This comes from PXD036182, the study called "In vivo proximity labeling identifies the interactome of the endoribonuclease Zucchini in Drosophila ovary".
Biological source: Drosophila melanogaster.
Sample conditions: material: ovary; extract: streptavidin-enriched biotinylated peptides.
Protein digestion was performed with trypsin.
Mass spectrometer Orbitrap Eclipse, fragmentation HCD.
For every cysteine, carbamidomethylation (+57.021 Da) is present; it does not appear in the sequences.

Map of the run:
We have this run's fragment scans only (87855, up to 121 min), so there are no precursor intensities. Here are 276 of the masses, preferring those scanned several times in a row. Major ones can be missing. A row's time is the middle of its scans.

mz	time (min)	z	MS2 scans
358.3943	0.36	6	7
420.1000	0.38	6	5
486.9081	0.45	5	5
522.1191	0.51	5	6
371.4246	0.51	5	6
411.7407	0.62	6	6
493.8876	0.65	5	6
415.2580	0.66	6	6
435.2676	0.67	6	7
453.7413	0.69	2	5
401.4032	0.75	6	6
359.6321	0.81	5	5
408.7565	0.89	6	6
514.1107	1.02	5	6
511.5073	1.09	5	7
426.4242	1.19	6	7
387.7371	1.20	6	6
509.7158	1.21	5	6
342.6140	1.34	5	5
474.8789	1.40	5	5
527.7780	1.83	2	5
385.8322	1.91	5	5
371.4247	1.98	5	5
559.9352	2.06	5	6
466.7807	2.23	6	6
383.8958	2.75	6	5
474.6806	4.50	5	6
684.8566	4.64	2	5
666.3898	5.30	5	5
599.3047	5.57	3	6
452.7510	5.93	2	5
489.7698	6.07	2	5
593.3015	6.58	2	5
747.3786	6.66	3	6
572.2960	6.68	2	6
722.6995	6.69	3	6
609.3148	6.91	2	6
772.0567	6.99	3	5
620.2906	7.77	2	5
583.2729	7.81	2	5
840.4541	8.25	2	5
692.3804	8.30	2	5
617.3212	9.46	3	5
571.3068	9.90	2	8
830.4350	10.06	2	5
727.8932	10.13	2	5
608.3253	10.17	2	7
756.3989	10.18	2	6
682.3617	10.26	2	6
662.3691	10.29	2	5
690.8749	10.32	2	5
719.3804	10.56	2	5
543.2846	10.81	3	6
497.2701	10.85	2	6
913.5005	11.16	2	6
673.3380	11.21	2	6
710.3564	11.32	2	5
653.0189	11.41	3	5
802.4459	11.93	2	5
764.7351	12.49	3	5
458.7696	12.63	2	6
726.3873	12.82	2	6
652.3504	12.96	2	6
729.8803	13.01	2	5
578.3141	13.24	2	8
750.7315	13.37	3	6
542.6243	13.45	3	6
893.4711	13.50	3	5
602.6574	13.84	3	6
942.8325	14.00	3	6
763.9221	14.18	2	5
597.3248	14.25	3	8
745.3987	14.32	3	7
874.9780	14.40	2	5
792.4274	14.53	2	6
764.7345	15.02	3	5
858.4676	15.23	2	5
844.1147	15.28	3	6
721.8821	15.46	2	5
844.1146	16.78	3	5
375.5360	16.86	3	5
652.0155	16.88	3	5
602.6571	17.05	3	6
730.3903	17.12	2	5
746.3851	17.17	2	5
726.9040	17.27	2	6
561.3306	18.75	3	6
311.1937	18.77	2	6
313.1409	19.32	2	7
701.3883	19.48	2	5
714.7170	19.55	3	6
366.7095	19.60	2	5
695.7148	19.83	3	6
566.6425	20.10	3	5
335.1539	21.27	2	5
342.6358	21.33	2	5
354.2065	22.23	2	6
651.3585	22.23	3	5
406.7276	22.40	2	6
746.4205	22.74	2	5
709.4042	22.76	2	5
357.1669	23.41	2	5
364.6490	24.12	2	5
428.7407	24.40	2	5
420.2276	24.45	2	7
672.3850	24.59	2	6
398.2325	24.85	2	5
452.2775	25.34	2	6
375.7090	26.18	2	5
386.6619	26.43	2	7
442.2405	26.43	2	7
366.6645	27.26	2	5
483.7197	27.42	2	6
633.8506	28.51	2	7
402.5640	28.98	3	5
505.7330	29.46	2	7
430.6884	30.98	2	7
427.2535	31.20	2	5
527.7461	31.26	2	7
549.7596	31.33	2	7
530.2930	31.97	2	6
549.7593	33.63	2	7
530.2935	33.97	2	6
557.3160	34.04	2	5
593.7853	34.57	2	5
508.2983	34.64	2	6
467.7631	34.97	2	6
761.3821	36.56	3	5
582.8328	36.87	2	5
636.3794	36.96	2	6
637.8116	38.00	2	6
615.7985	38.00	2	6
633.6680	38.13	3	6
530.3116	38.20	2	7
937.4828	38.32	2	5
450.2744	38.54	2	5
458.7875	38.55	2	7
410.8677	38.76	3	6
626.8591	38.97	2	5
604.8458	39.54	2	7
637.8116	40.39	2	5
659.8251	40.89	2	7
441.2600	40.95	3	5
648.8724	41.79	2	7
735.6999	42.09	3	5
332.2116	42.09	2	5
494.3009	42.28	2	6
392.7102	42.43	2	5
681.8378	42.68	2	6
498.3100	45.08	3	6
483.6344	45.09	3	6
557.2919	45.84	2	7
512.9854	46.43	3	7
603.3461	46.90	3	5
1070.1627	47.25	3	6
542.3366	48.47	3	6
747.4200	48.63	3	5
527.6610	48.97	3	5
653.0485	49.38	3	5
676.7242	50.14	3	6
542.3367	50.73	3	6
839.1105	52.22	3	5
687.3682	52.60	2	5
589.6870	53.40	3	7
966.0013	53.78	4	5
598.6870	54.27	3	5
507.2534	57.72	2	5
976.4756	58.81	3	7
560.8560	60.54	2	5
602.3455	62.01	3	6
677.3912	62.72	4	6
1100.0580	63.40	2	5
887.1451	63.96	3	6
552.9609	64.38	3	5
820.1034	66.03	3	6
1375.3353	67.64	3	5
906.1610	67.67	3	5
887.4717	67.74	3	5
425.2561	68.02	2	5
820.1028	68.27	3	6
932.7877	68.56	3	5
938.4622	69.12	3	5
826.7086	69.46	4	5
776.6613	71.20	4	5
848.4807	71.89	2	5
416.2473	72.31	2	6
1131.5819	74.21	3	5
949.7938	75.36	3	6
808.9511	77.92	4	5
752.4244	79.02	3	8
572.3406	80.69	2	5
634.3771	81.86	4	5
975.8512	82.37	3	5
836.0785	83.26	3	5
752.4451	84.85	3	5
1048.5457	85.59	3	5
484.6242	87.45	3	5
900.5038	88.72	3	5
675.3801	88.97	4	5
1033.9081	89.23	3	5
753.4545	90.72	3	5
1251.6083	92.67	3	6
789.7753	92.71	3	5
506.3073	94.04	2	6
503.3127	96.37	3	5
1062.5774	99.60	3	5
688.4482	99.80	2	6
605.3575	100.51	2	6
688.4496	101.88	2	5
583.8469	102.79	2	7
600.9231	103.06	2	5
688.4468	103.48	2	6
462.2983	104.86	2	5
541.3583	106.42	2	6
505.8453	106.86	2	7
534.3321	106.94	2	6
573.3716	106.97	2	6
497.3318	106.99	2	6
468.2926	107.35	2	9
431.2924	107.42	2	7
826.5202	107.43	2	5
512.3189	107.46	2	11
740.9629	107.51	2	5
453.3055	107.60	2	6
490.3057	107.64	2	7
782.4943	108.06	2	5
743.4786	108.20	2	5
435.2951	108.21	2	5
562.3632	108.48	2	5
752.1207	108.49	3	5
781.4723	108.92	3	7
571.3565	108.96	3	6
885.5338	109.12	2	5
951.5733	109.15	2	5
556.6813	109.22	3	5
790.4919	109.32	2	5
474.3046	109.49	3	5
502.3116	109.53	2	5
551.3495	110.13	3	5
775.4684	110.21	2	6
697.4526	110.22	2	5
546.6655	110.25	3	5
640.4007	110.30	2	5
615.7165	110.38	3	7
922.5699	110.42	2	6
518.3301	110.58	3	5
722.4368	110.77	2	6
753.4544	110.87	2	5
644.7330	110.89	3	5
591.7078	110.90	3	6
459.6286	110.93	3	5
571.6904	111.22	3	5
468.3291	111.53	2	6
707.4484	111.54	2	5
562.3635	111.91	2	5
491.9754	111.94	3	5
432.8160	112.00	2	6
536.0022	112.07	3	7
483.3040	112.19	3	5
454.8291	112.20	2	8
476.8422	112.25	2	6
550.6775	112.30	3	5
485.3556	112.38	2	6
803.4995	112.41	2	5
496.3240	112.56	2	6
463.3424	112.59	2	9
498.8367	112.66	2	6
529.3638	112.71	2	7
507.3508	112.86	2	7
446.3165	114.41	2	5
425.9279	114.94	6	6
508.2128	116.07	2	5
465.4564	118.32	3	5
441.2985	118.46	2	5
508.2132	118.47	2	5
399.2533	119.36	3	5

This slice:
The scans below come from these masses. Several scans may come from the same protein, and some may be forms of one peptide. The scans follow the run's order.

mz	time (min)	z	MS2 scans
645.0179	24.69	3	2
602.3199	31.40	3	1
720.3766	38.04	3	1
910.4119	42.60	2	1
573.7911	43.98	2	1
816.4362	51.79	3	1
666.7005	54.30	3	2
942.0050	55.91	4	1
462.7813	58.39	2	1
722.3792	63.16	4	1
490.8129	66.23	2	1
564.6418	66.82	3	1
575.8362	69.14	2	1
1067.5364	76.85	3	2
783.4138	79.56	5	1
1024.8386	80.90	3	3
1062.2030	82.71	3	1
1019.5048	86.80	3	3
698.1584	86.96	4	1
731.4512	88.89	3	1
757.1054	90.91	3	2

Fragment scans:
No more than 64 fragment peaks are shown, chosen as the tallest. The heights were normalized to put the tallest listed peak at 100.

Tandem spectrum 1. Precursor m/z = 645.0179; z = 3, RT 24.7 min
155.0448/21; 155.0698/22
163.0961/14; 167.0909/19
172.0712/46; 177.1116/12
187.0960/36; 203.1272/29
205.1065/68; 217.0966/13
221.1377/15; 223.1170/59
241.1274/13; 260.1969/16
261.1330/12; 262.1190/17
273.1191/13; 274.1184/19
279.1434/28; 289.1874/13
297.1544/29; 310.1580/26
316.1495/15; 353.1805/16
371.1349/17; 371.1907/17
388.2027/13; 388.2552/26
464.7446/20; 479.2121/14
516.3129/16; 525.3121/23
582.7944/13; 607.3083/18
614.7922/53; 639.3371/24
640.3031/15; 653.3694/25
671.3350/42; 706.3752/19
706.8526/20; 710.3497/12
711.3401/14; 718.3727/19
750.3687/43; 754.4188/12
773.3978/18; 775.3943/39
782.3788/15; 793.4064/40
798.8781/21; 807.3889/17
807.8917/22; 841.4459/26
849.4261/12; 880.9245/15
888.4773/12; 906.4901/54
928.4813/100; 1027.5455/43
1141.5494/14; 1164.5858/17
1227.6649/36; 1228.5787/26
Top candidate: KSDIYVSLVSSTHQVAAK, probability 0.99
Protein: Rab GDP dissociation inhibitor (Gdi, Q9VLB7)
What each peak is: 289.1874 (y(3) +AAK) | 388.2552 (y(4) +V) | 516.3129 (y(5) +Q) | 653.3694 (y(6) +H) | 754.4188 (y(7) +T) | 841.4459 (y(8) +S) | 928.4813 (y(9) +S) | 464.7446 (y(9)++) | 1027.5455 (y(10) +V) | 1227.6649 (y(12) +SL) | 607.3083 (b(5)) | 706.3752 (b(6) +V) | 793.4064 (b(7) +S) | 906.4901 (b(8) +L) | 773.3978 (b(14)++) | 775.3943 (b(7)-H2O) | 388.2027 (b(7)-H2O++) | 888.4773 (b(8)-H2O) | 639.3371 (parent-NH3+++) | 316.1495 (internal SDI) | 479.2121 (internal SDIY)

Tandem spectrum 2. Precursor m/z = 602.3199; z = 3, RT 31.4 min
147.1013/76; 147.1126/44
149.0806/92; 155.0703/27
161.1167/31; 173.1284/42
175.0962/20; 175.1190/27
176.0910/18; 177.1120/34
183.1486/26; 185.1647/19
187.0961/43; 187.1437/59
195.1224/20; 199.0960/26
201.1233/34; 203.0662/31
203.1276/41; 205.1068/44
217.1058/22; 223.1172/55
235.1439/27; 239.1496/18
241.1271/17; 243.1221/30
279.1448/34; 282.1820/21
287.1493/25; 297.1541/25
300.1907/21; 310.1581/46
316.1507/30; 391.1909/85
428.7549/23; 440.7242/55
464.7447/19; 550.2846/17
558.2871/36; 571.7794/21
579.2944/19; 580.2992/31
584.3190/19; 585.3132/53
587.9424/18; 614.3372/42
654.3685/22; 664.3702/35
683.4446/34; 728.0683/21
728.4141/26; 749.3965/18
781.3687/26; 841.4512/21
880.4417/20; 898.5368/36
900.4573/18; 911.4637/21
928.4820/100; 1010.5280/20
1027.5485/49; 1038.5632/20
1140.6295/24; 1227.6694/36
Compared with scan 1, the neutral mass is about 128.09 Da lighter. The peaks in common include scan 1's y(8), y(9), y(9)++, y(10) and y(12).
Top candidate: SDIYVSLVSSTHQVAAK, probability 0.99
Protein: Rab GDP dissociation inhibitor (Gdi, Q9VLB7)
What each peak is: 147.1126 (y(1) +K) | 841.4512 (y(8)) | 928.4820 (y(9) +S) | 464.7447 (y(9)++) | 1027.5485 (y(10) +V) | 1140.6295 (y(11) +L) | 1227.6694 (y(12) +S) | 614.3372 (y(12)++) | 203.0662 (b(2) +SD) | 316.1507 (b(3) +I) | 201.1233 (y(2)-NH3) | 911.4637 (y(9)-NH3) | 1010.5280 (y(10)-NH3) | 282.1820 (internal VSL-H2O) | 300.1907 (internal VSL)

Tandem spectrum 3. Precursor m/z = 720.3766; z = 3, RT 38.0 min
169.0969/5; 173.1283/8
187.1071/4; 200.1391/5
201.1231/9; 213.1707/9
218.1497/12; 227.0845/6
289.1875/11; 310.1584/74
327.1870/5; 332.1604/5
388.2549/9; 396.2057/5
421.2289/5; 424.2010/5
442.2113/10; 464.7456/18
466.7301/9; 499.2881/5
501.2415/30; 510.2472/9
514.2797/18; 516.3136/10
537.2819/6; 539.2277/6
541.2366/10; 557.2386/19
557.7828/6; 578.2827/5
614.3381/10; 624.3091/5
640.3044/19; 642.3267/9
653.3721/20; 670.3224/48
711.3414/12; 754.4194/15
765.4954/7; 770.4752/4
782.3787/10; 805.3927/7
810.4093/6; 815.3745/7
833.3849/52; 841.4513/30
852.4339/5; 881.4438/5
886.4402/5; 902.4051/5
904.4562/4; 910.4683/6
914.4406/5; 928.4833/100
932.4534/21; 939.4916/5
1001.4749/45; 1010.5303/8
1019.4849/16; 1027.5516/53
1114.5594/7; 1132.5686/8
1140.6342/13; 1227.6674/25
Top candidate: not identified

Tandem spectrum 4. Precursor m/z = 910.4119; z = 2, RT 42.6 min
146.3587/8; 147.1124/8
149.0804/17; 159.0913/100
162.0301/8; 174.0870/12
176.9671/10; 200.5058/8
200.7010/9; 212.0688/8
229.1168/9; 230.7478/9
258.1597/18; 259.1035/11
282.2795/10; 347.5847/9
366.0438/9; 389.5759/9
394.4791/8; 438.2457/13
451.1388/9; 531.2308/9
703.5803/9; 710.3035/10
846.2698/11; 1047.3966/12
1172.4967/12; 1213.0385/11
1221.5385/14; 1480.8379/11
Top candidate: no peptide assigned

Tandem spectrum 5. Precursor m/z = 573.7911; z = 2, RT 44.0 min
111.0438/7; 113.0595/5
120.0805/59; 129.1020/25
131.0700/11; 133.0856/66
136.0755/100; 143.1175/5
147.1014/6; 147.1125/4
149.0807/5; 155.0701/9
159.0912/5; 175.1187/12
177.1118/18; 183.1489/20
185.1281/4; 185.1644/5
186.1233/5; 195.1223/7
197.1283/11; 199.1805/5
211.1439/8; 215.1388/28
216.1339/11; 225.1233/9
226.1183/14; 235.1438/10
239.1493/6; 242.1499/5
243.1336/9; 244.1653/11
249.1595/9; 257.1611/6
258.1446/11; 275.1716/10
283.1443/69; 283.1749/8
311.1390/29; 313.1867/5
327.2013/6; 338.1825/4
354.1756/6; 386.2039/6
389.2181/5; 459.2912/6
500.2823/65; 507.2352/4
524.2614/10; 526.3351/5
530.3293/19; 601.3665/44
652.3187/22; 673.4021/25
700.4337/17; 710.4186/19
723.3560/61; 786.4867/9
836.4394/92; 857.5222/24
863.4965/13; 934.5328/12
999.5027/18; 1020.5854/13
Top candidate: FYLAQWYR, probability 0.99
Protein: Nipped-B protein (Nipped-B, Q7PLI2)
What each peak is: 175.1187 (y(1) +R) | 338.1825 (y(2) +Y) | 524.2614 (y(3) +W) | 652.3187 (y(4) +Q) | 723.3560 (y(5) +A) | 836.4394 (y(6) +L) | 999.5027 (y(7) +Y) | 311.1390 (b(2) +FY) | 507.2352 (y(3)-NH3) | 283.1443 (a(2)) | 185.1281 (internal LA) | 313.1867 (internal LAQ) | 120.0805 (imm(F)) | 136.0755 (imm(Y)) | 159.0912 (imm(W))

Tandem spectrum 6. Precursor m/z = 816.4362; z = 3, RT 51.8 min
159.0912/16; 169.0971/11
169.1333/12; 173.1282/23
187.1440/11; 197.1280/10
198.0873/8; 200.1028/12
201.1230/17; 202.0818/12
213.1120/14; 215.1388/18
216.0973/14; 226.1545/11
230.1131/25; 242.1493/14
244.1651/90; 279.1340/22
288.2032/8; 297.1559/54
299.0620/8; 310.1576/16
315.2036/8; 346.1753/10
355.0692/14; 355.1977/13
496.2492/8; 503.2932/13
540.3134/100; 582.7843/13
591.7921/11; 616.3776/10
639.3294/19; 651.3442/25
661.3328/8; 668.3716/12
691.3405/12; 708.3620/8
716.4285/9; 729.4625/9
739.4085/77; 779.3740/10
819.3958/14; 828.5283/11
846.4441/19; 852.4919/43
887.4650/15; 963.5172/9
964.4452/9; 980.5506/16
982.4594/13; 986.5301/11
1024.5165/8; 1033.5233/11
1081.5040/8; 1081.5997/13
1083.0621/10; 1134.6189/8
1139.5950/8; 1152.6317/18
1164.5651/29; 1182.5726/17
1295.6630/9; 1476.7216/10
Top candidate: SAFGSQLQYVTLATQIAQPAQPK, probability 0.98
Protein: Adenylyl cyclase-associated protein (capt, Q9VPX6)
What each peak is: 244.1651 (y(2) +PK) | 540.3134 (y(5) +PAQ) | 668.3716 (y(6) +Q) | 739.4085 (y(7) +A) | 852.4919 (y(8) +I) | 980.5506 (y(9) +Q) | 1081.5997 (y(10) +T) | 1152.6317 (y(11) +A) | 691.3405 (b(7)) | 819.3958 (b(8) +Q) | 982.4594 (b(9) +Y) | 1182.5726 (b(11) +VT) | 1295.6630 (b(12) +L) | 226.1545 (y(2)-H2O) | 355.1977 (y(3)-NH3) | 651.3442 (y(6)-NH3) | 963.5172 (y(9)-NH3) | 1134.6189 (y(11)-H2O) | 964.4452 (b(9)-H2O) | 1164.5651 (b(11)-H2O) | 169.0971 (internal PA) | 173.1282 (internal VT-CO) | 187.1440 (internal TL-CO) | 197.1280 (internal TL-H2O) | 198.0873 (internal SQ-H2O) | 200.1028 (internal AQ) | 201.1230 (internal VT) | 215.1388 (internal TL) | 216.0973 (internal SQ) | 230.1131 (internal TQ) | 242.1493 (internal QL) | 297.1559 (internal AQP)

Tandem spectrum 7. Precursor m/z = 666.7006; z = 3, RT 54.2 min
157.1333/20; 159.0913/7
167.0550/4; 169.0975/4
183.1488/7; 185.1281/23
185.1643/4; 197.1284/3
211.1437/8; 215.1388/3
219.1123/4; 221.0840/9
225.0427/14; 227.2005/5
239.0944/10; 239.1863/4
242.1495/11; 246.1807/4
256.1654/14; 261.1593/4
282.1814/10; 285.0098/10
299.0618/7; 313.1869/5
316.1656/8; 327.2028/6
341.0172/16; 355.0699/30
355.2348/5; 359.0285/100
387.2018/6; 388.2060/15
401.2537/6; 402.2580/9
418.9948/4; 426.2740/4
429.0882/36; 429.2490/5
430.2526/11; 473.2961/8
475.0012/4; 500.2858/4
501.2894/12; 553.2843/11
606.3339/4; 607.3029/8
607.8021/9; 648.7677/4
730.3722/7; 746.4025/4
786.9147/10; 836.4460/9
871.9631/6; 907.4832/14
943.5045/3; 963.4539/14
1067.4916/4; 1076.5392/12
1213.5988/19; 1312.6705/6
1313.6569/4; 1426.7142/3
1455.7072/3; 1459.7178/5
Top candidate: LAAAVLFVHLNCSENLVK, probability 0.99
Protein: GM08665p (l(2)k14505, Q8T3M6)
What each peak is: 246.1807 (y(2) +VK) | 963.4539 (y(8)) | 1076.5392 (y(9) +L) | 1213.5988 (y(10) +H) | 607.3029 (y(10)++) | 1312.6705 (y(11) +V) | 730.3722 (y(12)++ +F) | 786.9147 (y(13)++ +L) | 836.4460 (y(14)++ +V) | 871.9631 (y(15)++ +A) | 907.4832 (y(16)++ +A) | 185.1281 (b(2) +LA) | 256.1654 (b(3) +A) | 327.2028 (b(4) +A) | 426.2740 (b(5) +V) | 157.1333 (a(2)) | 242.1495 (internal AAV) | 313.1869 (internal AAAV) | 355.2348 (internal AAVL) | 607.8021 (y(10)++ isotope)

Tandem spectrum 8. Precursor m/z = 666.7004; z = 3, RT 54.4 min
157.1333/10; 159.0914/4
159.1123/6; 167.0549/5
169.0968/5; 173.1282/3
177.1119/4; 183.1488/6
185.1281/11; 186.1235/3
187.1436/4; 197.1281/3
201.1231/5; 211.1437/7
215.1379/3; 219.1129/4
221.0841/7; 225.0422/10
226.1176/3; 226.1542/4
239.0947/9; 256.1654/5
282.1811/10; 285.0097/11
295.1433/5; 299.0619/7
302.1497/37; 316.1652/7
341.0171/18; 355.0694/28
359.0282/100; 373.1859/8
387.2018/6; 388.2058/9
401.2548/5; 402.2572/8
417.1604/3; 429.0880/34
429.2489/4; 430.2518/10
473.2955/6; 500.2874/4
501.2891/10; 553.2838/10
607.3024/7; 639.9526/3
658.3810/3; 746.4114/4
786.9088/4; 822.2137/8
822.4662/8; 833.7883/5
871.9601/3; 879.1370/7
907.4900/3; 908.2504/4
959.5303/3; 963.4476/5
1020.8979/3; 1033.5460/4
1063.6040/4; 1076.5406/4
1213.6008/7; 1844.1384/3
Same precursor as scan 7 and at about the same time. Recurring here: scan 7's b(3), y(8), y(9), y(10), y(10)++, y(13)++, y(15)++ and y(16)++.
Top candidate: LAAAVLFVHLNCSENLVK, probability 0.90
Protein: GM08665p (l(2)k14505, Q8T3M6)
What each peak is: 963.4476 (y(8)) | 1076.5406 (y(9) +L) | 1213.6008 (y(10) +H) | 607.3024 (y(10)++) | 786.9088 (y(13)++ +LFV) | 871.9601 (y(15)++ +AV) | 907.4900 (y(16)++ +A) | 185.1281 (b(2) +LA) | 256.1654 (b(3) +A) | 157.1333 (a(2))

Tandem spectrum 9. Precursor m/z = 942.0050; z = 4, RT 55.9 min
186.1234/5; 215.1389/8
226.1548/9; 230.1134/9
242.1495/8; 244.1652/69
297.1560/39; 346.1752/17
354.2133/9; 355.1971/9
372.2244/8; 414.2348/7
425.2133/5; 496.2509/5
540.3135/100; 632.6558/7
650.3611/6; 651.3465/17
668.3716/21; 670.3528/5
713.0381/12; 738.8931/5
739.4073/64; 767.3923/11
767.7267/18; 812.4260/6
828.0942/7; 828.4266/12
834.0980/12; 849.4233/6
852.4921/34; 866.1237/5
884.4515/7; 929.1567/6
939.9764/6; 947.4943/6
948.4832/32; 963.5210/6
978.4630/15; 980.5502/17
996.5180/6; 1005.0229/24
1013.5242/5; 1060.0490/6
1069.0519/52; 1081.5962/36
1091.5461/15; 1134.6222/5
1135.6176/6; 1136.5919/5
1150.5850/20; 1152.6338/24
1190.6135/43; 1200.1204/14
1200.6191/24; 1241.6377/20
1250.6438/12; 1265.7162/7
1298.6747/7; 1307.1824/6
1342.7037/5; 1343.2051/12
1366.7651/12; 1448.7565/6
Relative to scan 6, this peptide measures about 1317.70 Da heavier. The peaks in common include scan 6's y(2), y(5), y(6), y(7), y(8), y(9), y(10) and y(11).
Top candidate: IGGDVAQHAELVKSAFGSQLQYVTLATQIAQPAQPK, probability 0.99
Protein: Adenylyl cyclase-associated protein (capt, Q9VPX6)
What each peak is: 244.1652 (y(2) +PK) | 372.2244 (y(3) +Q) | 540.3135 (y(5) +PA) | 668.3716 (y(6) +Q) | 739.4073 (y(7) +A) | 852.4921 (y(8) +I) | 980.5502 (y(9) +Q) | 1081.5962 (y(10) +T) | 1152.6338 (y(11) +A) | 1265.7162 (y(12) +L) | 1366.7651 (y(13) +T) | 849.4233 (b(9)) | 425.2133 (b(9)++) | 978.4630 (b(10) +E) | 1091.5461 (b(11) +L) | 1190.6135 (b(12) +V) | 738.8931 (b(15)++ +KSA) | 812.4260 (b(16)++ +F) | 884.4515 (b(18)++ +GS) | 948.4832 (b(19)++ +Q) | 632.6558 (b(19)+++) | 1005.0229 (b(20)++ +L) | 670.3528 (b(20)+++) | 1069.0519 (b(21)++ +Q) | 713.0381 (b(21)+++) | 1150.5850 (b(22)++ +Y) | 767.3923 (b(22)+++) | 1200.1204 (b(23)++ +V) | 1250.6438 (b(24)++ +T) | 834.0980 (b(24)+++) | 1307.1824 (b(25)++ +L) | 1342.7037 (b(26)++ +A) | 929.1567 (b(27)+++ +T) | 226.1548 (y(2)-H2O) | 354.2133 (y(3)-H2O) | 355.1971 (y(3)-NH3) | 651.3465 (y(6)-NH3) | 963.5210 (y(9)-NH3) | 1134.6222 (y(11)-H2O) | 1135.6176 (y(11)-NH3) | 1136.5919 (y(21)-NH3++) | 939.9764 (b(19)-NH3++) | 996.5180 (b(20)-NH3++) | 1060.0490 (b(21)-H2O++) | 1241.6377 (b(24)-H2O++) | 1298.6747 (b(25)-NH3++) | 215.1389 (internal TL) | 230.1134 (internal TQ) | 242.1495 (internal QL) | 297.1560 (internal AQP) | 414.2348 (internal LATQ) | 767.7267 (b(22)+++ isotope) | 1200.6191 (b(23)++ isotope) | 1343.2051 (b(26)++ isotope)

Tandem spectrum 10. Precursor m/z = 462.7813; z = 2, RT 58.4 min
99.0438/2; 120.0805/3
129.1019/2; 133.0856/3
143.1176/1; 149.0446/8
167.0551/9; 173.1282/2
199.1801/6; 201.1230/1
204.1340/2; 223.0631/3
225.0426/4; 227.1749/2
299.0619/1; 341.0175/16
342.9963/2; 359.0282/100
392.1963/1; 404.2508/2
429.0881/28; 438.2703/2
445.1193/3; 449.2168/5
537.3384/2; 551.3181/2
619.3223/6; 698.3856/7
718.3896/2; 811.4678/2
Top candidate: LLFFSGLK, probability 0.90
Protein: Osiris 24 (Osi24, Q9VNM2)
What each peak is: 404.2508 (y(4)) | 551.3181 (y(5) +F) | 698.3856 (y(6) +F) | 811.4678 (y(7) +L) | 227.1749 (b(2) +LL) | 129.1019 (y(1)-H2O) | 199.1801 (a(2)) | 120.0805 (imm(F))
Likely co-fragmented peptide: VTVALALVGIGGMGK (3+, m/z 462.61): 201.1230 (b(2)) | 204.1340 (y(2)) | 392.1963 (y(4)) | 449.2168 (y(5)) | 619.3223 (y(7)) | 718.3896 (y(8))

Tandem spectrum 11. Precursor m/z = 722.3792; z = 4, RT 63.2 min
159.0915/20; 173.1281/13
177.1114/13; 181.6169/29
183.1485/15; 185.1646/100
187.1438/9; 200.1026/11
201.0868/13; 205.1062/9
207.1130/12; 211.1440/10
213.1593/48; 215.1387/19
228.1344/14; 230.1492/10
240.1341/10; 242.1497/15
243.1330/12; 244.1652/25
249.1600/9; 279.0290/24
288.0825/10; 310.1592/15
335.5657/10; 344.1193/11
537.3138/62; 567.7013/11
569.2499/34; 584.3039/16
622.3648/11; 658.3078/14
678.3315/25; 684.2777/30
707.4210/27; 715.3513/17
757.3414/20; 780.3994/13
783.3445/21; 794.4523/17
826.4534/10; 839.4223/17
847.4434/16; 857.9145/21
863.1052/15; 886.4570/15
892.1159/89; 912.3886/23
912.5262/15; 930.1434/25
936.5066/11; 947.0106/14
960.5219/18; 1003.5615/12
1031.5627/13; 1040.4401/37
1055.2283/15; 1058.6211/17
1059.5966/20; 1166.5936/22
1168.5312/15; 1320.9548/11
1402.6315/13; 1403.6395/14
Top candidate: VLSAGARSGIFLALQSFKQEVDYACR, probability 0.99
Protein: Ripped pocket, isoform B (rpk, A0A0B4K691)
What each peak is: 569.2499 (y(4)) | 684.2777 (y(5) +D) | 783.3445 (y(6) +V) | 912.3886 (y(7) +E) | 1040.4401 (y(8) +Q) | 1168.5312 (y(9) +K) | 658.3078 (y(10)++ +F) | 1402.6315 (y(11) +S) | 857.9145 (y(14)++ +ALQ) | 839.4223 (y(22)+++) | 863.1052 (y(23)+++ +A) | 892.1159 (y(24)+++ +S) | 213.1593 (b(2) +VL) | 912.5262 (b(10)) | 1059.5966 (b(11) +F) | 622.3648 (b(13)++ +LA) | 757.3414 (y(12)-NH3++) | 185.1646 (a(2)) | 200.1026 (internal AGA) | 242.1497 (internal LQ) | 1403.6395 (y(11) isotope)

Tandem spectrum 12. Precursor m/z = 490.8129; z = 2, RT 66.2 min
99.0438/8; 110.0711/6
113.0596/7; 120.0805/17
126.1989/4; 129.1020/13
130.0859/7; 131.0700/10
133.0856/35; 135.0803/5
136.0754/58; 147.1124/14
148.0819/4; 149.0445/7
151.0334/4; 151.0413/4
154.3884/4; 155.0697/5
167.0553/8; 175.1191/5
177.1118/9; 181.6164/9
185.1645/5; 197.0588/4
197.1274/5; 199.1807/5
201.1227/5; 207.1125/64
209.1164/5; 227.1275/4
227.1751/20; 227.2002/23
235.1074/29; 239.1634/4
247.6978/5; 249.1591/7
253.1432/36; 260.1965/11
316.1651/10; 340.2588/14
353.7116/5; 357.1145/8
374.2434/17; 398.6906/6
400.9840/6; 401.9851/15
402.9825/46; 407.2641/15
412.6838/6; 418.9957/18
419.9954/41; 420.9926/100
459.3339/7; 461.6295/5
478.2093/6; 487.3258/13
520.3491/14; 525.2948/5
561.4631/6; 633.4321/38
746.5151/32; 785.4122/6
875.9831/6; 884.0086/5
Top candidate: AYILLFLK, probability 0.99
Protein: Neurobeachin (rg, Q9W4E2)
What each peak is: 147.1124 (y(1) +K) | 260.1965 (y(2) +L) | 407.2641 (y(3) +F) | 520.3491 (y(4) +L) | 633.4321 (y(5) +L) | 746.5151 (y(6) +I) | 235.1074 (b(2) +AY) | 129.1020 (y(1)-H2O) | 130.0859 (y(1)-NH3) | 207.1125 (a(2)) | 340.2588 (internal ILL) | 374.2434 (internal LLF) | 487.3258 (internal ILLF) | 120.0805 (imm(F)) | 136.0754 (imm(Y))

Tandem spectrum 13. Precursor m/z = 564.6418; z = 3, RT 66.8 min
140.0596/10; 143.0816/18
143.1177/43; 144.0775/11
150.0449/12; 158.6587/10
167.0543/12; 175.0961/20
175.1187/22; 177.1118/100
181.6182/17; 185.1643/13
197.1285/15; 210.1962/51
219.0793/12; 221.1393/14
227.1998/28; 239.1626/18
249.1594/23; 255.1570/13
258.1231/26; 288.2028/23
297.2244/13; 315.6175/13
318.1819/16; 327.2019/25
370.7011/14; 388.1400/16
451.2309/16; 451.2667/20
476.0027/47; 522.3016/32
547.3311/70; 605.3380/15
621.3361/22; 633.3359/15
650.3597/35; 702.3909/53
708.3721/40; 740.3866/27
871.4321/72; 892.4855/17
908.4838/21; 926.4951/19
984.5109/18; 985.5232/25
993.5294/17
Top candidate: AWVQTLTELQAYIR, probability 0.99
Protein: Adenylyl cyclase-associated protein (capt, Q9VPX6)
What each peak is: 175.1187 (y(1) +R) | 288.2028 (y(2) +I) | 451.2667 (y(3) +Y) | 522.3016 (y(4) +A) | 650.3597 (y(5) +Q) | 892.4855 (y(7) +EL) | 993.5294 (y(8) +T) | 258.1231 (b(2) +AW) | 633.3359 (y(5)-NH3)

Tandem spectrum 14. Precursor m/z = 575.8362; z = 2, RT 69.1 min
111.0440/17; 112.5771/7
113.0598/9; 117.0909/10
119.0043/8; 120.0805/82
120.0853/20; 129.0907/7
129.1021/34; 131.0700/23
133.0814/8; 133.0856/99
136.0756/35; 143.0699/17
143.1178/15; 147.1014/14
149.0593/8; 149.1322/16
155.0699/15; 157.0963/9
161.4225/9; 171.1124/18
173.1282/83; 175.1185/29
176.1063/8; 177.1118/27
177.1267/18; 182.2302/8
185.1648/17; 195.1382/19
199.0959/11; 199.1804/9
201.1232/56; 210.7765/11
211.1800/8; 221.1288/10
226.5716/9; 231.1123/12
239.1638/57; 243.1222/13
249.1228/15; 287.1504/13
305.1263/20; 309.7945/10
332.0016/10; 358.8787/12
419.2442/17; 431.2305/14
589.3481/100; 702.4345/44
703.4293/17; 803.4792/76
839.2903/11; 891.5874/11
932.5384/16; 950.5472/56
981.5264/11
Top candidate: SLFTIGILMR, probability 0.99
Protein: Nipped-B protein (Nipped-B, Q7PLI2)
What each peak is: 175.1185 (y(1) +R) | 419.2442 (y(3) +LM) | 589.3481 (y(5) +GI) | 702.4345 (y(6) +I) | 803.4792 (y(7) +T) | 950.5472 (y(8) +F) | 201.1232 (b(2) +SL) | 932.5384 (y(8)-H2O) | 431.2305 (b(4)-H2O) | 173.1282 (a(2)) | 143.1178 (internal IG-CO) | 171.1124 (internal IG) | 221.1288 (internal FT-CO) | 231.1123 (internal FT-H2O) | 249.1228 (internal FT) | 120.0805 (imm(F))

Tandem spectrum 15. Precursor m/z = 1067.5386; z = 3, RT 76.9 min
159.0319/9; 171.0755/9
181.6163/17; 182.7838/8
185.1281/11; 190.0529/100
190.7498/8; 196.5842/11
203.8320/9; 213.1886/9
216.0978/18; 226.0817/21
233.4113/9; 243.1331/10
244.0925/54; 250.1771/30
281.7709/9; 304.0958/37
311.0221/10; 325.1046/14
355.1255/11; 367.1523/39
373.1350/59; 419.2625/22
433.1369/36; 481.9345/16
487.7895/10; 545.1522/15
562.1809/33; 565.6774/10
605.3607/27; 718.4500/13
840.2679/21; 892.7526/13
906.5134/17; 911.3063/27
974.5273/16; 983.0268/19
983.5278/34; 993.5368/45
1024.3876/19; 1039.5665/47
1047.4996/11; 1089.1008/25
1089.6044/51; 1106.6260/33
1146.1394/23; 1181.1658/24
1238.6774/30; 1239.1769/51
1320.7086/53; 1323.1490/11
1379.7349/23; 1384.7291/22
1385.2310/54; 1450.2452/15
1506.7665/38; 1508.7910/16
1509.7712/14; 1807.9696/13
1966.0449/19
Top candidate: [Acetyl]-M[Oxidation]NEEYDAIVLGTGLKECILSGMLSVSGKK, probability 0.99
Protein: Rab GDP dissociation inhibitor (Gdi, Q9VLB7)
What each peak is: 419.2625 (y(4)) | 605.3607 (y(6) +SV) | 718.4500 (y(7) +L) | 906.5134 (y(9) +GM) | 993.5368 (y(10) +S) | 1106.6260 (y(11) +L) | 1379.7349 (y(13) +CI) | 1508.7910 (y(14) +E) | 983.0268 (y(19)++) | 1039.5665 (y(20)++ +L) | 1089.1008 (y(21)++ +V) | 1181.1658 (y(23)++ +AI) | 1238.6774 (y(24)++ +D) | 1384.7291 (y(26)++ +EY) | 190.0529 (b(1) +[Acetyl]-M[Oxidation]) | 304.0958 (b(2) +N) | 433.1369 (b(3) +E) | 562.1809 (b(4) +E) | 840.2679 (b(6) +YD) | 911.3063 (b(7) +A) | 1024.3876 (b(8) +I) | 1089.6044 (y(11)-NH3) | 545.1522 (b(4)-NH3) | 185.1281 (internal AI) | 216.0978 (internal GTG) | 226.0817 (internal NE-H2O) | 244.0925 (internal NE) | 355.1255 (internal NEE-H2O) | 373.1350 (internal NEE) | 983.5278 (y(19)++ isotope) | 1239.1769 (y(24)++ isotope) | 1385.2310 (y(26)++ isotope)

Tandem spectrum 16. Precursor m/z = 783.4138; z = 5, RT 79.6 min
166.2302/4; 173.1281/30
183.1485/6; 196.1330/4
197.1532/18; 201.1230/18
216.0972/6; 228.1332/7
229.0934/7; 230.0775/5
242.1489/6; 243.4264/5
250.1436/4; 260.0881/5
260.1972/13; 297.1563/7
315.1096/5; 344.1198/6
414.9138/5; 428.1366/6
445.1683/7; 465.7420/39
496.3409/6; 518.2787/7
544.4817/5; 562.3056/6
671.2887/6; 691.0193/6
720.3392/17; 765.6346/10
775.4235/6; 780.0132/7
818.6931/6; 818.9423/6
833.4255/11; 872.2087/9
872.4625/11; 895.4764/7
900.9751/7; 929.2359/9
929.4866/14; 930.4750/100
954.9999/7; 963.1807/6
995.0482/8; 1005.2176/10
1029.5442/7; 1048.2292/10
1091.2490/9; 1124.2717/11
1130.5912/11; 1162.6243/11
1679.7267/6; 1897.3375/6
Top candidate: VTNNDVQEYIKIYESKLQQFLTKTVPLSDEEIK, probability 0.90
Protein: Serrate RNA effector molecule homolog (Ars2, Q9V9K7)
What each peak is: 260.1972 (y(2) +IK) | 518.2787 (y(4) +EE) | 720.3392 (y(6) +SD) | 833.4255 (y(7) +L) | 930.4750 (y(8) +P) | 465.7420 (y(8)++) | 1029.5442 (y(9) +V) | 1130.5912 (y(10) +T) | 995.0482 (y(17)++) | 1005.2176 (y(25)+++) | 1048.2292 (y(26)+++ +E) | 201.1230 (b(2) +VT) | 297.1563 (b(3)-H2O) | 173.1281 (a(2)) | 780.0132 (parent-NH3^5) | 216.0972 (internal TN) | 228.1332 (internal VQ) | 229.0934 (internal NN) | 230.0775 (internal ND) | 242.1489 (internal LQ) | 344.1198 (internal NND) | 445.1683 (internal TNND) | 671.2887 (internal PLSDEE)

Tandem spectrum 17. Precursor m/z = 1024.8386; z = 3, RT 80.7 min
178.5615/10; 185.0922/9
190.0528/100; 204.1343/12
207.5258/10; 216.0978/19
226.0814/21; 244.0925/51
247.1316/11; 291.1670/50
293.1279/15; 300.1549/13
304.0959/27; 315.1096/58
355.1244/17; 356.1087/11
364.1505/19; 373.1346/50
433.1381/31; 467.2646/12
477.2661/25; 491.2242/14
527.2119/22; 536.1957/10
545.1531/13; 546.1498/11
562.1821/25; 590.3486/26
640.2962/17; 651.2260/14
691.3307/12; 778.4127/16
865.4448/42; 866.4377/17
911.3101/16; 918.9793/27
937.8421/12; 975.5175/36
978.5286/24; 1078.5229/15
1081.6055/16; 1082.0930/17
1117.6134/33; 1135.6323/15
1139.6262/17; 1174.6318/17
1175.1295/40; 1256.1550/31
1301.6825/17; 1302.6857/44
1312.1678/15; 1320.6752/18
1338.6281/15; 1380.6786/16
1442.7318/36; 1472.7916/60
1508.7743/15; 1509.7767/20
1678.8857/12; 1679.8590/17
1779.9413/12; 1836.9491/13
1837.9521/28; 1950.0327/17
Relative to scan 15, the neutral mass is about 128.10 Da lighter. Shared peaks include that scan's b(1), b(2), b(3), b(4) and b(7). Shifted by that mass: scan 15's y(4) to 291.1670 (y(3) here), y(6) to 477.2661 (y(5) here), y(7) to 590.3486 (y(6) here), y(9) to 778.4127 (y(8) here), y(10) to 865.4448 (y(9) here).
Top candidate: [Acetyl]-M[Oxidation]NEEYDAIVLGTGLKECILSGMLSVSGK, probability 0.99
Protein: Rab GDP dissociation inhibitor (Gdi, Q9VLB7)
What each peak is: 204.1343 (y(2) +GK) | 291.1670 (y(3) +S) | 477.2661 (y(5) +SV) | 590.3486 (y(6) +L) | 778.4127 (y(8) +GM) | 865.4448 (y(9) +S) | 978.5286 (y(10) +L) | 1380.6786 (y(13) +ECI) | 1508.7743 (y(14) +K) | 1678.8857 (y(16) +GL) | 1779.9413 (y(17) +T) | 1836.9491 (y(18) +G) | 918.9793 (y(18)++) | 1950.0327 (y(19) +L) | 975.5175 (y(19)++) | 1081.6055 (y(21)++ +IV) | 1174.6318 (y(23)++ +DA) | 1256.1550 (y(24)++ +Y) | 1320.6752 (y(25)++ +E) | 190.0528 (b(1) +[Acetyl]-M[Oxidation]) | 304.0959 (b(2) +N) | 433.1381 (b(3) +E) | 562.1821 (b(4) +E) | 911.3101 (b(7) +YDA) | 1312.1678 (y(25)-NH3++) | 545.1531 (b(4)-NH3) | 216.0978 (internal GTG) | 226.0814 (internal NE-H2O) | 244.0925 (internal NE) | 300.1549 (internal DAI) | 355.1244 (internal NEE-H2O) | 373.1346 (internal NEE) | 536.1957 (internal NEEY) | 1175.1295 (y(23)++ isotope) | 1509.7767 (y(14) isotope)

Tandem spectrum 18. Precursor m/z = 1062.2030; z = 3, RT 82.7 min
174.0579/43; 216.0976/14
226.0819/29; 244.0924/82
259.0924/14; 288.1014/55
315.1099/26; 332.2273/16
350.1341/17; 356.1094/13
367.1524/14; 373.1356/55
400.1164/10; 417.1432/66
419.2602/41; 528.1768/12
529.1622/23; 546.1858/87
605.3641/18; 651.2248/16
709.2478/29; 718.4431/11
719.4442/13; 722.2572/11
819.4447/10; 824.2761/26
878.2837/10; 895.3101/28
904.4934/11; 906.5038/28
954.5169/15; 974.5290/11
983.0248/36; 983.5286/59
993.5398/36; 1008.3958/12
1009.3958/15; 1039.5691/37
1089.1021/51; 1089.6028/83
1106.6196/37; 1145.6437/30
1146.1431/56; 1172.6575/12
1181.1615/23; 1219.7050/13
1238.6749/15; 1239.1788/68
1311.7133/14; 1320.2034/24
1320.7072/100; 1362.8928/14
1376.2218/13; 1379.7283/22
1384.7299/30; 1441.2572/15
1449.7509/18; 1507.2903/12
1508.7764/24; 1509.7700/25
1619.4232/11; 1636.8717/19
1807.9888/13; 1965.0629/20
Compared with scan 15, this peptide measures about 16.01 Da lighter. Recurring here: scan 15's y(13), y(14), y(19)++, y(20)++, y(21)++, y(23)++, y(24)++ and y(26)++. Moved by the same mass: scan 15's b(4) to 546.1858, b(6) to 824.2761, b(7) to 895.3101, b(8) to 1008.3958.
Top candidate: [Acetyl]-MNEEYDAIVLGTGLKECILSGMLSVSGKK, probability 0.99
Protein: Rab GDP dissociation inhibitor (Gdi, Q9VLB7)
What each peak is: 332.2273 (y(3) +GKK) | 419.2602 (y(4) +S) | 605.3641 (y(6) +SV) | 718.4431 (y(7) +L) | 906.5038 (y(9) +GM) | 993.5398 (y(10) +S) | 1106.6196 (y(11) +L) | 1219.7050 (y(12) +I) | 1379.7283 (y(13) +C) | 1508.7764 (y(14) +E) | 1636.8717 (y(15) +K) | 954.5169 (y(18)++ +TGL) | 983.0248 (y(19)++ +G) | 1039.5691 (y(20)++ +L) | 1089.1021 (y(21)++ +V) | 1145.6437 (y(22)++ +I) | 1181.1615 (y(23)++ +A) | 1238.6749 (y(24)++ +D) | 1320.2034 (y(25)++ +Y) | 1384.7299 (y(26)++ +E) | 174.0579 (b(1) +[Acetyl]-M) | 288.1014 (b(2) +N) | 417.1432 (b(3) +E) | 546.1858 (b(4) +E) | 709.2478 (b(5) +Y) | 824.2761 (b(6) +D) | 895.3101 (b(7) +A) | 1008.3958 (b(8) +I) | 1089.6028 (y(11)-NH3) | 1172.6575 (y(23)-NH3++) | 1376.2218 (y(26)-NH3++) | 400.1164 (b(3)-NH3) | 528.1768 (b(4)-H2O) | 529.1622 (b(4)-NH3) | 878.2837 (b(7)-NH3) | 216.0976 (internal GTG) | 226.0819 (internal NE-H2O) | 244.0924 (internal NE) | 259.0924 (internal EE) | 350.1341 (internal YDA) | 373.1356 (internal NEE) | 983.5286 (y(19)++ isotope) | 1146.1431 (y(22)++ isotope) | 1509.7700 (y(14) isotope)

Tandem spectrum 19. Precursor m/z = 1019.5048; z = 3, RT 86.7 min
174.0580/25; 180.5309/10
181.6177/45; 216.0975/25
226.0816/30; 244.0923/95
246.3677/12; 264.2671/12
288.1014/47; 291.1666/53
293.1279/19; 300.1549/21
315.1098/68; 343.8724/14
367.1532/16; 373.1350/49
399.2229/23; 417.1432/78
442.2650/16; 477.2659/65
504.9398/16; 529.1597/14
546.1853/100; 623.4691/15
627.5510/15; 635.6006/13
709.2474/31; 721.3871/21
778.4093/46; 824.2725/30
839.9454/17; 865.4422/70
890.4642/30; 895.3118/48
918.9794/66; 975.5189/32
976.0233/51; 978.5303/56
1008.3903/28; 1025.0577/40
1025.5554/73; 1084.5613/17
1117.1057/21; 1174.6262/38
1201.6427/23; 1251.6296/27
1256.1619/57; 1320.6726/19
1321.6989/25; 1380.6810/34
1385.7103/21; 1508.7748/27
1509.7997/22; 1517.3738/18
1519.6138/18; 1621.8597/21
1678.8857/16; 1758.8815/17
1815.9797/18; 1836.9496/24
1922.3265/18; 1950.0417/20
Relative to scan 17, the neutral mass is about 16.00 Da lighter. The peaks in common include that scan's y(16), y(18), y(18)++, y(19), y(19)++, y(23)++, y(24)++ and y(25)++. Shifted by that mass: that scan's b(2) to 288.1014, b(3) to 417.1432, b(4) to 546.1853, b(7) to 895.3118.
Top candidate: [Acetyl]-MNEEYDAIVLGTGLKECILSGMLSVSGK, probability 0.99
Protein: Rab GDP dissociation inhibitor (Gdi, Q9VLB7)
What each peak is: 291.1666 (y(3) +SGK) | 477.2659 (y(5) +SV) | 721.3871 (y(7) +ML) | 778.4093 (y(8) +G) | 865.4422 (y(9) +S) | 978.5303 (y(10) +L) | 1251.6296 (y(12) +CI) | 1380.6810 (y(13) +E) | 1508.7748 (y(14) +K) | 1621.8597 (y(15) +L) | 1678.8857 (y(16) +G) | 839.9454 (y(16)++) | 890.4642 (y(17)++ +T) | 1836.9496 (y(18) +G) | 918.9794 (y(18)++) | 1950.0417 (y(19) +L) | 975.5189 (y(19)++) | 1025.0577 (y(20)++ +V) | 1117.1057 (y(22)++ +AI) | 1174.6262 (y(23)++ +D) | 1256.1619 (y(24)++ +Y) | 1320.6726 (y(25)++ +E) | 174.0580 (b(1) +[Acetyl]-M) | 288.1014 (b(2) +N) | 417.1432 (b(3) +E) | 546.1853 (b(4) +E) | 709.2474 (b(5) +Y) | 824.2725 (b(6) +D) | 895.3118 (b(7) +A) | 1008.3903 (b(8) +I) | 529.1597 (b(4)-NH3) | 216.0975 (internal GTG) | 226.0816 (internal NE-H2O) | 244.0923 (internal NE) | 300.1549 (internal DAI) | 373.1350 (internal NEE) | 399.2229 (internal DAIV) | 976.0233 (y(19)++ isotope) | 1025.5554 (y(20)++ isotope)

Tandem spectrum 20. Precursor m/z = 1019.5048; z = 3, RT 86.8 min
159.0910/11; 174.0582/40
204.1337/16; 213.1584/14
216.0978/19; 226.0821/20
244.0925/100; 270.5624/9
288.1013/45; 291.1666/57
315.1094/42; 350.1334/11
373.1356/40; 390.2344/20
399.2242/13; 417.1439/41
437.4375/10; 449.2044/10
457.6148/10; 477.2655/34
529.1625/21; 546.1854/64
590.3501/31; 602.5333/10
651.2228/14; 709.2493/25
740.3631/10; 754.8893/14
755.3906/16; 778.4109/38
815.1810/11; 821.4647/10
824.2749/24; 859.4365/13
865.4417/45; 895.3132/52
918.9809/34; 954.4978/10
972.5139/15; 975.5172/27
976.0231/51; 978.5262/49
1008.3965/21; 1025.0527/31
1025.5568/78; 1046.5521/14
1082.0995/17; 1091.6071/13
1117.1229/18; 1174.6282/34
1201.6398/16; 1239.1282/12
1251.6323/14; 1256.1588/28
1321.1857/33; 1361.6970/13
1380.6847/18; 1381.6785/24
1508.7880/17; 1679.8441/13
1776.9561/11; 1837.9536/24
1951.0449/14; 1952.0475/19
Same precursor as scan 19 and at about the same time. The peaks in common include that scan's y(13), y(14), y(18)++, y(19)++, y(20)++, y(22)++, y(23)++ and y(24)++.
Top candidate: [Acetyl]-MNEEYDAIVLGTGLKECILSGMLSVSGK, probability 0.99
Protein: Rab GDP dissociation inhibitor (Gdi, Q9VLB7)
What each peak is: 204.1337 (y(2) +GK) | 291.1666 (y(3) +S) | 390.2344 (y(4) +V) | 477.2655 (y(5) +S) | 590.3501 (y(6) +L) | 778.4109 (y(8) +GM) | 865.4417 (y(9) +S) | 978.5262 (y(10) +L) | 1091.6071 (y(11) +I) | 1251.6323 (y(12) +C) | 1380.6847 (y(13) +E) | 1508.7880 (y(14) +K) | 754.8893 (y(14)++) | 918.9809 (y(18)++) | 975.5172 (y(19)++ +L) | 1025.0527 (y(20)++ +V) | 1117.1229 (y(22)++ +AI) | 1174.6282 (y(23)++ +D) | 1256.1588 (y(24)++ +Y) | 174.0582 (b(1) +[Acetyl]-M) | 288.1013 (b(2) +N) | 417.1439 (b(3) +E) | 546.1854 (b(4) +E) | 709.2493 (b(5) +Y) | 824.2749 (b(6) +D) | 895.3132 (b(7) +A) | 1008.3965 (b(8) +I) | 529.1625 (b(4)-NH3) | 213.1584 (internal IV) | 216.0978 (internal GTG) | 226.0821 (internal NE-H2O) | 244.0925 (internal NE) | 350.1334 (internal YDA) | 373.1356 (internal NEE) | 399.2242 (internal DAIV) | 755.3906 (y(14)++ isotope) | 976.0231 (y(19)++ isotope) | 1381.6785 (y(13) isotope)

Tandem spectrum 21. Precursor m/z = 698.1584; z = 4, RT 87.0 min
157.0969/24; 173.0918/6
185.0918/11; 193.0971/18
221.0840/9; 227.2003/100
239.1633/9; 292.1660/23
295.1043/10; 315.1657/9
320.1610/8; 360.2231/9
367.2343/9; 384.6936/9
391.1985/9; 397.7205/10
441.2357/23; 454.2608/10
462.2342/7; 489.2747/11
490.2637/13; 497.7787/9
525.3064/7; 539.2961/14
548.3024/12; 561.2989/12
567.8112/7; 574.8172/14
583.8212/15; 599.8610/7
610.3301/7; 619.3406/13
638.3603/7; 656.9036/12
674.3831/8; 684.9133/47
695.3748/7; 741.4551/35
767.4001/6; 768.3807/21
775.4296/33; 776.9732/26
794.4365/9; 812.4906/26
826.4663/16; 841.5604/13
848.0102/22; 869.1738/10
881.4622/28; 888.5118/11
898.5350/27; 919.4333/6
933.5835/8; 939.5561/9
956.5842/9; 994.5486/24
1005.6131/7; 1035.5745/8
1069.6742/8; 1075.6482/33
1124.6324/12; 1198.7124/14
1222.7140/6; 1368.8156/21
Top candidate: SPPCRAVLLTAAALGLELDLRLVNVK, probability 0.99
Protein: Glutathione S transferase E11, isoform A (GstE11, Q7JVZ8)
What each peak is: 360.2231 (y(3) +NVK) | 841.5604 (y(7)) | 956.5842 (y(8) +D) | 1069.6742 (y(9) +L) | 1198.7124 (y(10) +E) | 599.8610 (y(10)++) | 1368.8156 (y(12) +GL) | 684.9133 (y(12)++) | 741.4551 (y(13)++ +L) | 776.9732 (y(14)++ +A) | 812.4906 (y(15)++ +A) | 848.0102 (y(16)++ +A) | 898.5350 (y(17)++ +T) | 869.1738 (y(24)+++) | 185.0918 (b(2) +SP) | 768.3807 (b(7)) | 384.6936 (b(7)++) | 881.4622 (b(8) +L) | 441.2357 (b(8)++) | 994.5486 (b(9) +L) | 497.7787 (b(9)++) | 548.3024 (b(10)++ +T) | 583.8212 (b(11)++ +A) | 619.3406 (b(12)++ +A) | 939.5561 (y(8)-NH3) | 539.2961 (b(10)-H2O++) | 574.8172 (b(11)-H2O++) | 610.3301 (b(12)-H2O++) | 157.0969 (a(2)) | 173.0918 (internal TA) | 315.1657 (internal TAAA)

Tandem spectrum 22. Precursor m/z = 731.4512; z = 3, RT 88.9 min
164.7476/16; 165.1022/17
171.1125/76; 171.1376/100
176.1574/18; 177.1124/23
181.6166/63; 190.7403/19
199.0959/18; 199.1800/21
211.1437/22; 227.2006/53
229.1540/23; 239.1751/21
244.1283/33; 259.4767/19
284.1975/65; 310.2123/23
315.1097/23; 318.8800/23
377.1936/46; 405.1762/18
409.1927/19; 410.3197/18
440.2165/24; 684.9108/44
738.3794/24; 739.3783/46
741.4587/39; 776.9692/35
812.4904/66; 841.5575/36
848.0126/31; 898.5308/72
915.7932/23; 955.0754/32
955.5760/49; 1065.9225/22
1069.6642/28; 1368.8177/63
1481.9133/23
Compared with scan 21, the neutral mass is about 597.27 Da lighter. Recurring here: that scan's y(9), y(12), y(12)++, y(13)++, y(14)++, y(15)++, y(16)++ and y(17)++. Shifted by that mass: scan 21's b(7) to 171.1125 (b(2) here), b(8) to 284.1975 (b(3) here).
Top candidate: AVLLTAAALGLELDLRLVNVK, probability 0.99
Protein: Glutathione S transferase E11, isoform A (GstE11, Q7JVZ8)
What each peak is: 841.5575 (y(7)) | 1069.6642 (y(9) +LD) | 1368.8177 (y(12) +GLE) | 684.9108 (y(12)++) | 1481.9133 (y(13) +L) | 741.4587 (y(13)++) | 776.9692 (y(14)++ +A) | 812.4904 (y(15)++ +A) | 848.0126 (y(16)++ +A) | 898.5308 (y(17)++ +T) | 955.0754 (y(18)++ +L) | 171.1125 (b(2) +AV) | 284.1975 (b(3) +L) | 229.1540 (y(2)-NH3) | 244.1283 (internal TAA) | 955.5760 (y(18)++ isotope)

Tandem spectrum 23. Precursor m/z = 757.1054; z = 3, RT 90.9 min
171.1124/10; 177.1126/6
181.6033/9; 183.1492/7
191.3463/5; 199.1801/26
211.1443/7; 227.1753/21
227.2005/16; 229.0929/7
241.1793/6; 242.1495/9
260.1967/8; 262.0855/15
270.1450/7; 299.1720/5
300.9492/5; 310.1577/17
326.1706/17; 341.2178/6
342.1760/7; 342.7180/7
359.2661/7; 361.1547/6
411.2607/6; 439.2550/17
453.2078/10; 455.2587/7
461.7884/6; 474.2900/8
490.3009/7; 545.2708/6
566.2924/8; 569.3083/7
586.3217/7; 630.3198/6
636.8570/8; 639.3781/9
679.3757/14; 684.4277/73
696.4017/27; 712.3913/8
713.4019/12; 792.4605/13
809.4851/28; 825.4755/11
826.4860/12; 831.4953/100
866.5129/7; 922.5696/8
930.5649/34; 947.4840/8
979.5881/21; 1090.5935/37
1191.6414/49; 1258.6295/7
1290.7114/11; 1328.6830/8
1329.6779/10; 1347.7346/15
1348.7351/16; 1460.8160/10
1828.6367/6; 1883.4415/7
Top candidate: IINGGIAGIIGVTCVFPLDLVK, probability 0.99
Protein: Mitochondrial glutamate carrier 2 (GC1, Q9VGF7)
What each peak is: 359.2661 (y(3) +LVK) | 474.2900 (y(4) +D) | 684.4277 (y(6) +PL) | 342.7180 (y(6)++) | 831.4953 (y(7) +F) | 930.5649 (y(8) +V) | 1090.5935 (y(9) +C) | 1191.6414 (y(10) +T) | 1290.7114 (y(11) +V) | 1347.7346 (y(12) +G) | 1460.8160 (y(13) +I) | 227.1753 (b(2) +II) | 341.2178 (b(3) +N) | 455.2587 (b(5) +GG) | 639.3781 (b(7) +IA) | 696.4017 (b(8) +G) | 809.4851 (b(9) +I) | 922.5696 (b(10) +I) | 979.5881 (b(11) +G) | 636.8570 (y(11)-H2O++) | 679.3757 (b(8)-NH3) | 792.4605 (b(9)-NH3) | 199.1801 (a(2)) | 171.1124 (internal GI) | 183.1492 (internal PL-CO) | 211.1443 (internal PL) | 229.0929 (internal NGG) | 242.1495 (internal GIA) | 262.0855 (internal TC) | 299.1720 (internal GGIA) | 326.1706 (internal PLD) | 342.1760 (internal INGG) | 361.1547 (internal VTC) | 439.2550 (internal PLDL) | 1348.7351 (y(12) isotope)

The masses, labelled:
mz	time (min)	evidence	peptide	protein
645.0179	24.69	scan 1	KSDIYVSLVSSTHQVAAK	Gdi
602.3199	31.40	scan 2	SDIYVSLVSSTHQVAAK	Gdi
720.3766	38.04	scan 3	unlabelled	-
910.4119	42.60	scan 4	unlabelled	-
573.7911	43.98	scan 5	FYLAQWYR	Nipped-B
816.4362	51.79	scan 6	SAFGSQLQYVTLATQIAQPAQPK	capt
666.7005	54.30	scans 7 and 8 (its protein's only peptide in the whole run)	LAAAVLFVHLNCSENLVK	GM08665p (Q8T3M6) (rests on one peptide)
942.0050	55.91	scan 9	IGGDVAQHAELVKSAFGSQLQYVTLATQIAQPAQPK	capt
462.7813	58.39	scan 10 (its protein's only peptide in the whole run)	LLFFSGLK	Osi24 (rests on one peptide)
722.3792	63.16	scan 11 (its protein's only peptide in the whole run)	VLSAGARSGIFLALQSFKQEVDYACR	rpk (rests on one peptide)
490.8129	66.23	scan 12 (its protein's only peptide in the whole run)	AYILLFLK	rg (rests on one peptide)
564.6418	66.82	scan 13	AWVQTLTELQAYIR	capt
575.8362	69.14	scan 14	SLFTIGILMR	Nipped-B
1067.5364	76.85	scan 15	[Acetyl]-M[Oxidation]NEEYDAIVLGTGLKECILSGMLSVSGKK	Gdi
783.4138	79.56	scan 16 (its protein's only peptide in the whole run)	VTNNDVQEYIKIYESKLQQFLTKTVPLSDEEIK	Ars2 (rests on one peptide)
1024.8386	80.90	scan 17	[Acetyl]-M[Oxidation]NEEYDAIVLGTGLKECILSGMLSVSGK	Gdi
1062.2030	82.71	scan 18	[Acetyl]-MNEEYDAIVLGTGLKECILSGMLSVSGKK	Gdi
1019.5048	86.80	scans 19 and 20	[Acetyl]-MNEEYDAIVLGTGLKECILSGMLSVSGK	Gdi
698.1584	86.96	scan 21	SPPCRAVLLTAAALGLELDLRLVNVK	GstE11
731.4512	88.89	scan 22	AVLLTAAALGLELDLRLVNVK	GstE11
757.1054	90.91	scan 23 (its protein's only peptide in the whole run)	IINGGIAGIIGVTCVFPLDLVK	GC1 (rests on one peptide)

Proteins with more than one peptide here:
- Scans 1, 2, 15, 17, 18, 19 and 20: 4 peptides of Rab GDP dissociation inhibitor (Gdi, Q9VLB7). These scans cover residues 1-29 and 329-346 of its 443 residues.
- Scans 5 and 14: 2 peptides of Nipped-B protein (Nipped-B, Q7PLI2). These scans cover residues 994-1001 and 1506-1515 of its 2077 residues.
- Scans 6, 9 and 13: 3 peptides of Adenylyl cyclase-associated protein (capt, Q9VPX6). These scans cover residues 383-418 and 503-516 of its 783 residues.
- Scans 21 and 22: 2 peptides of Glutathione S transferase E11, isoform A (GstE11, Q7JVZ8). These scans cover residues 13-38 of its 225 residues.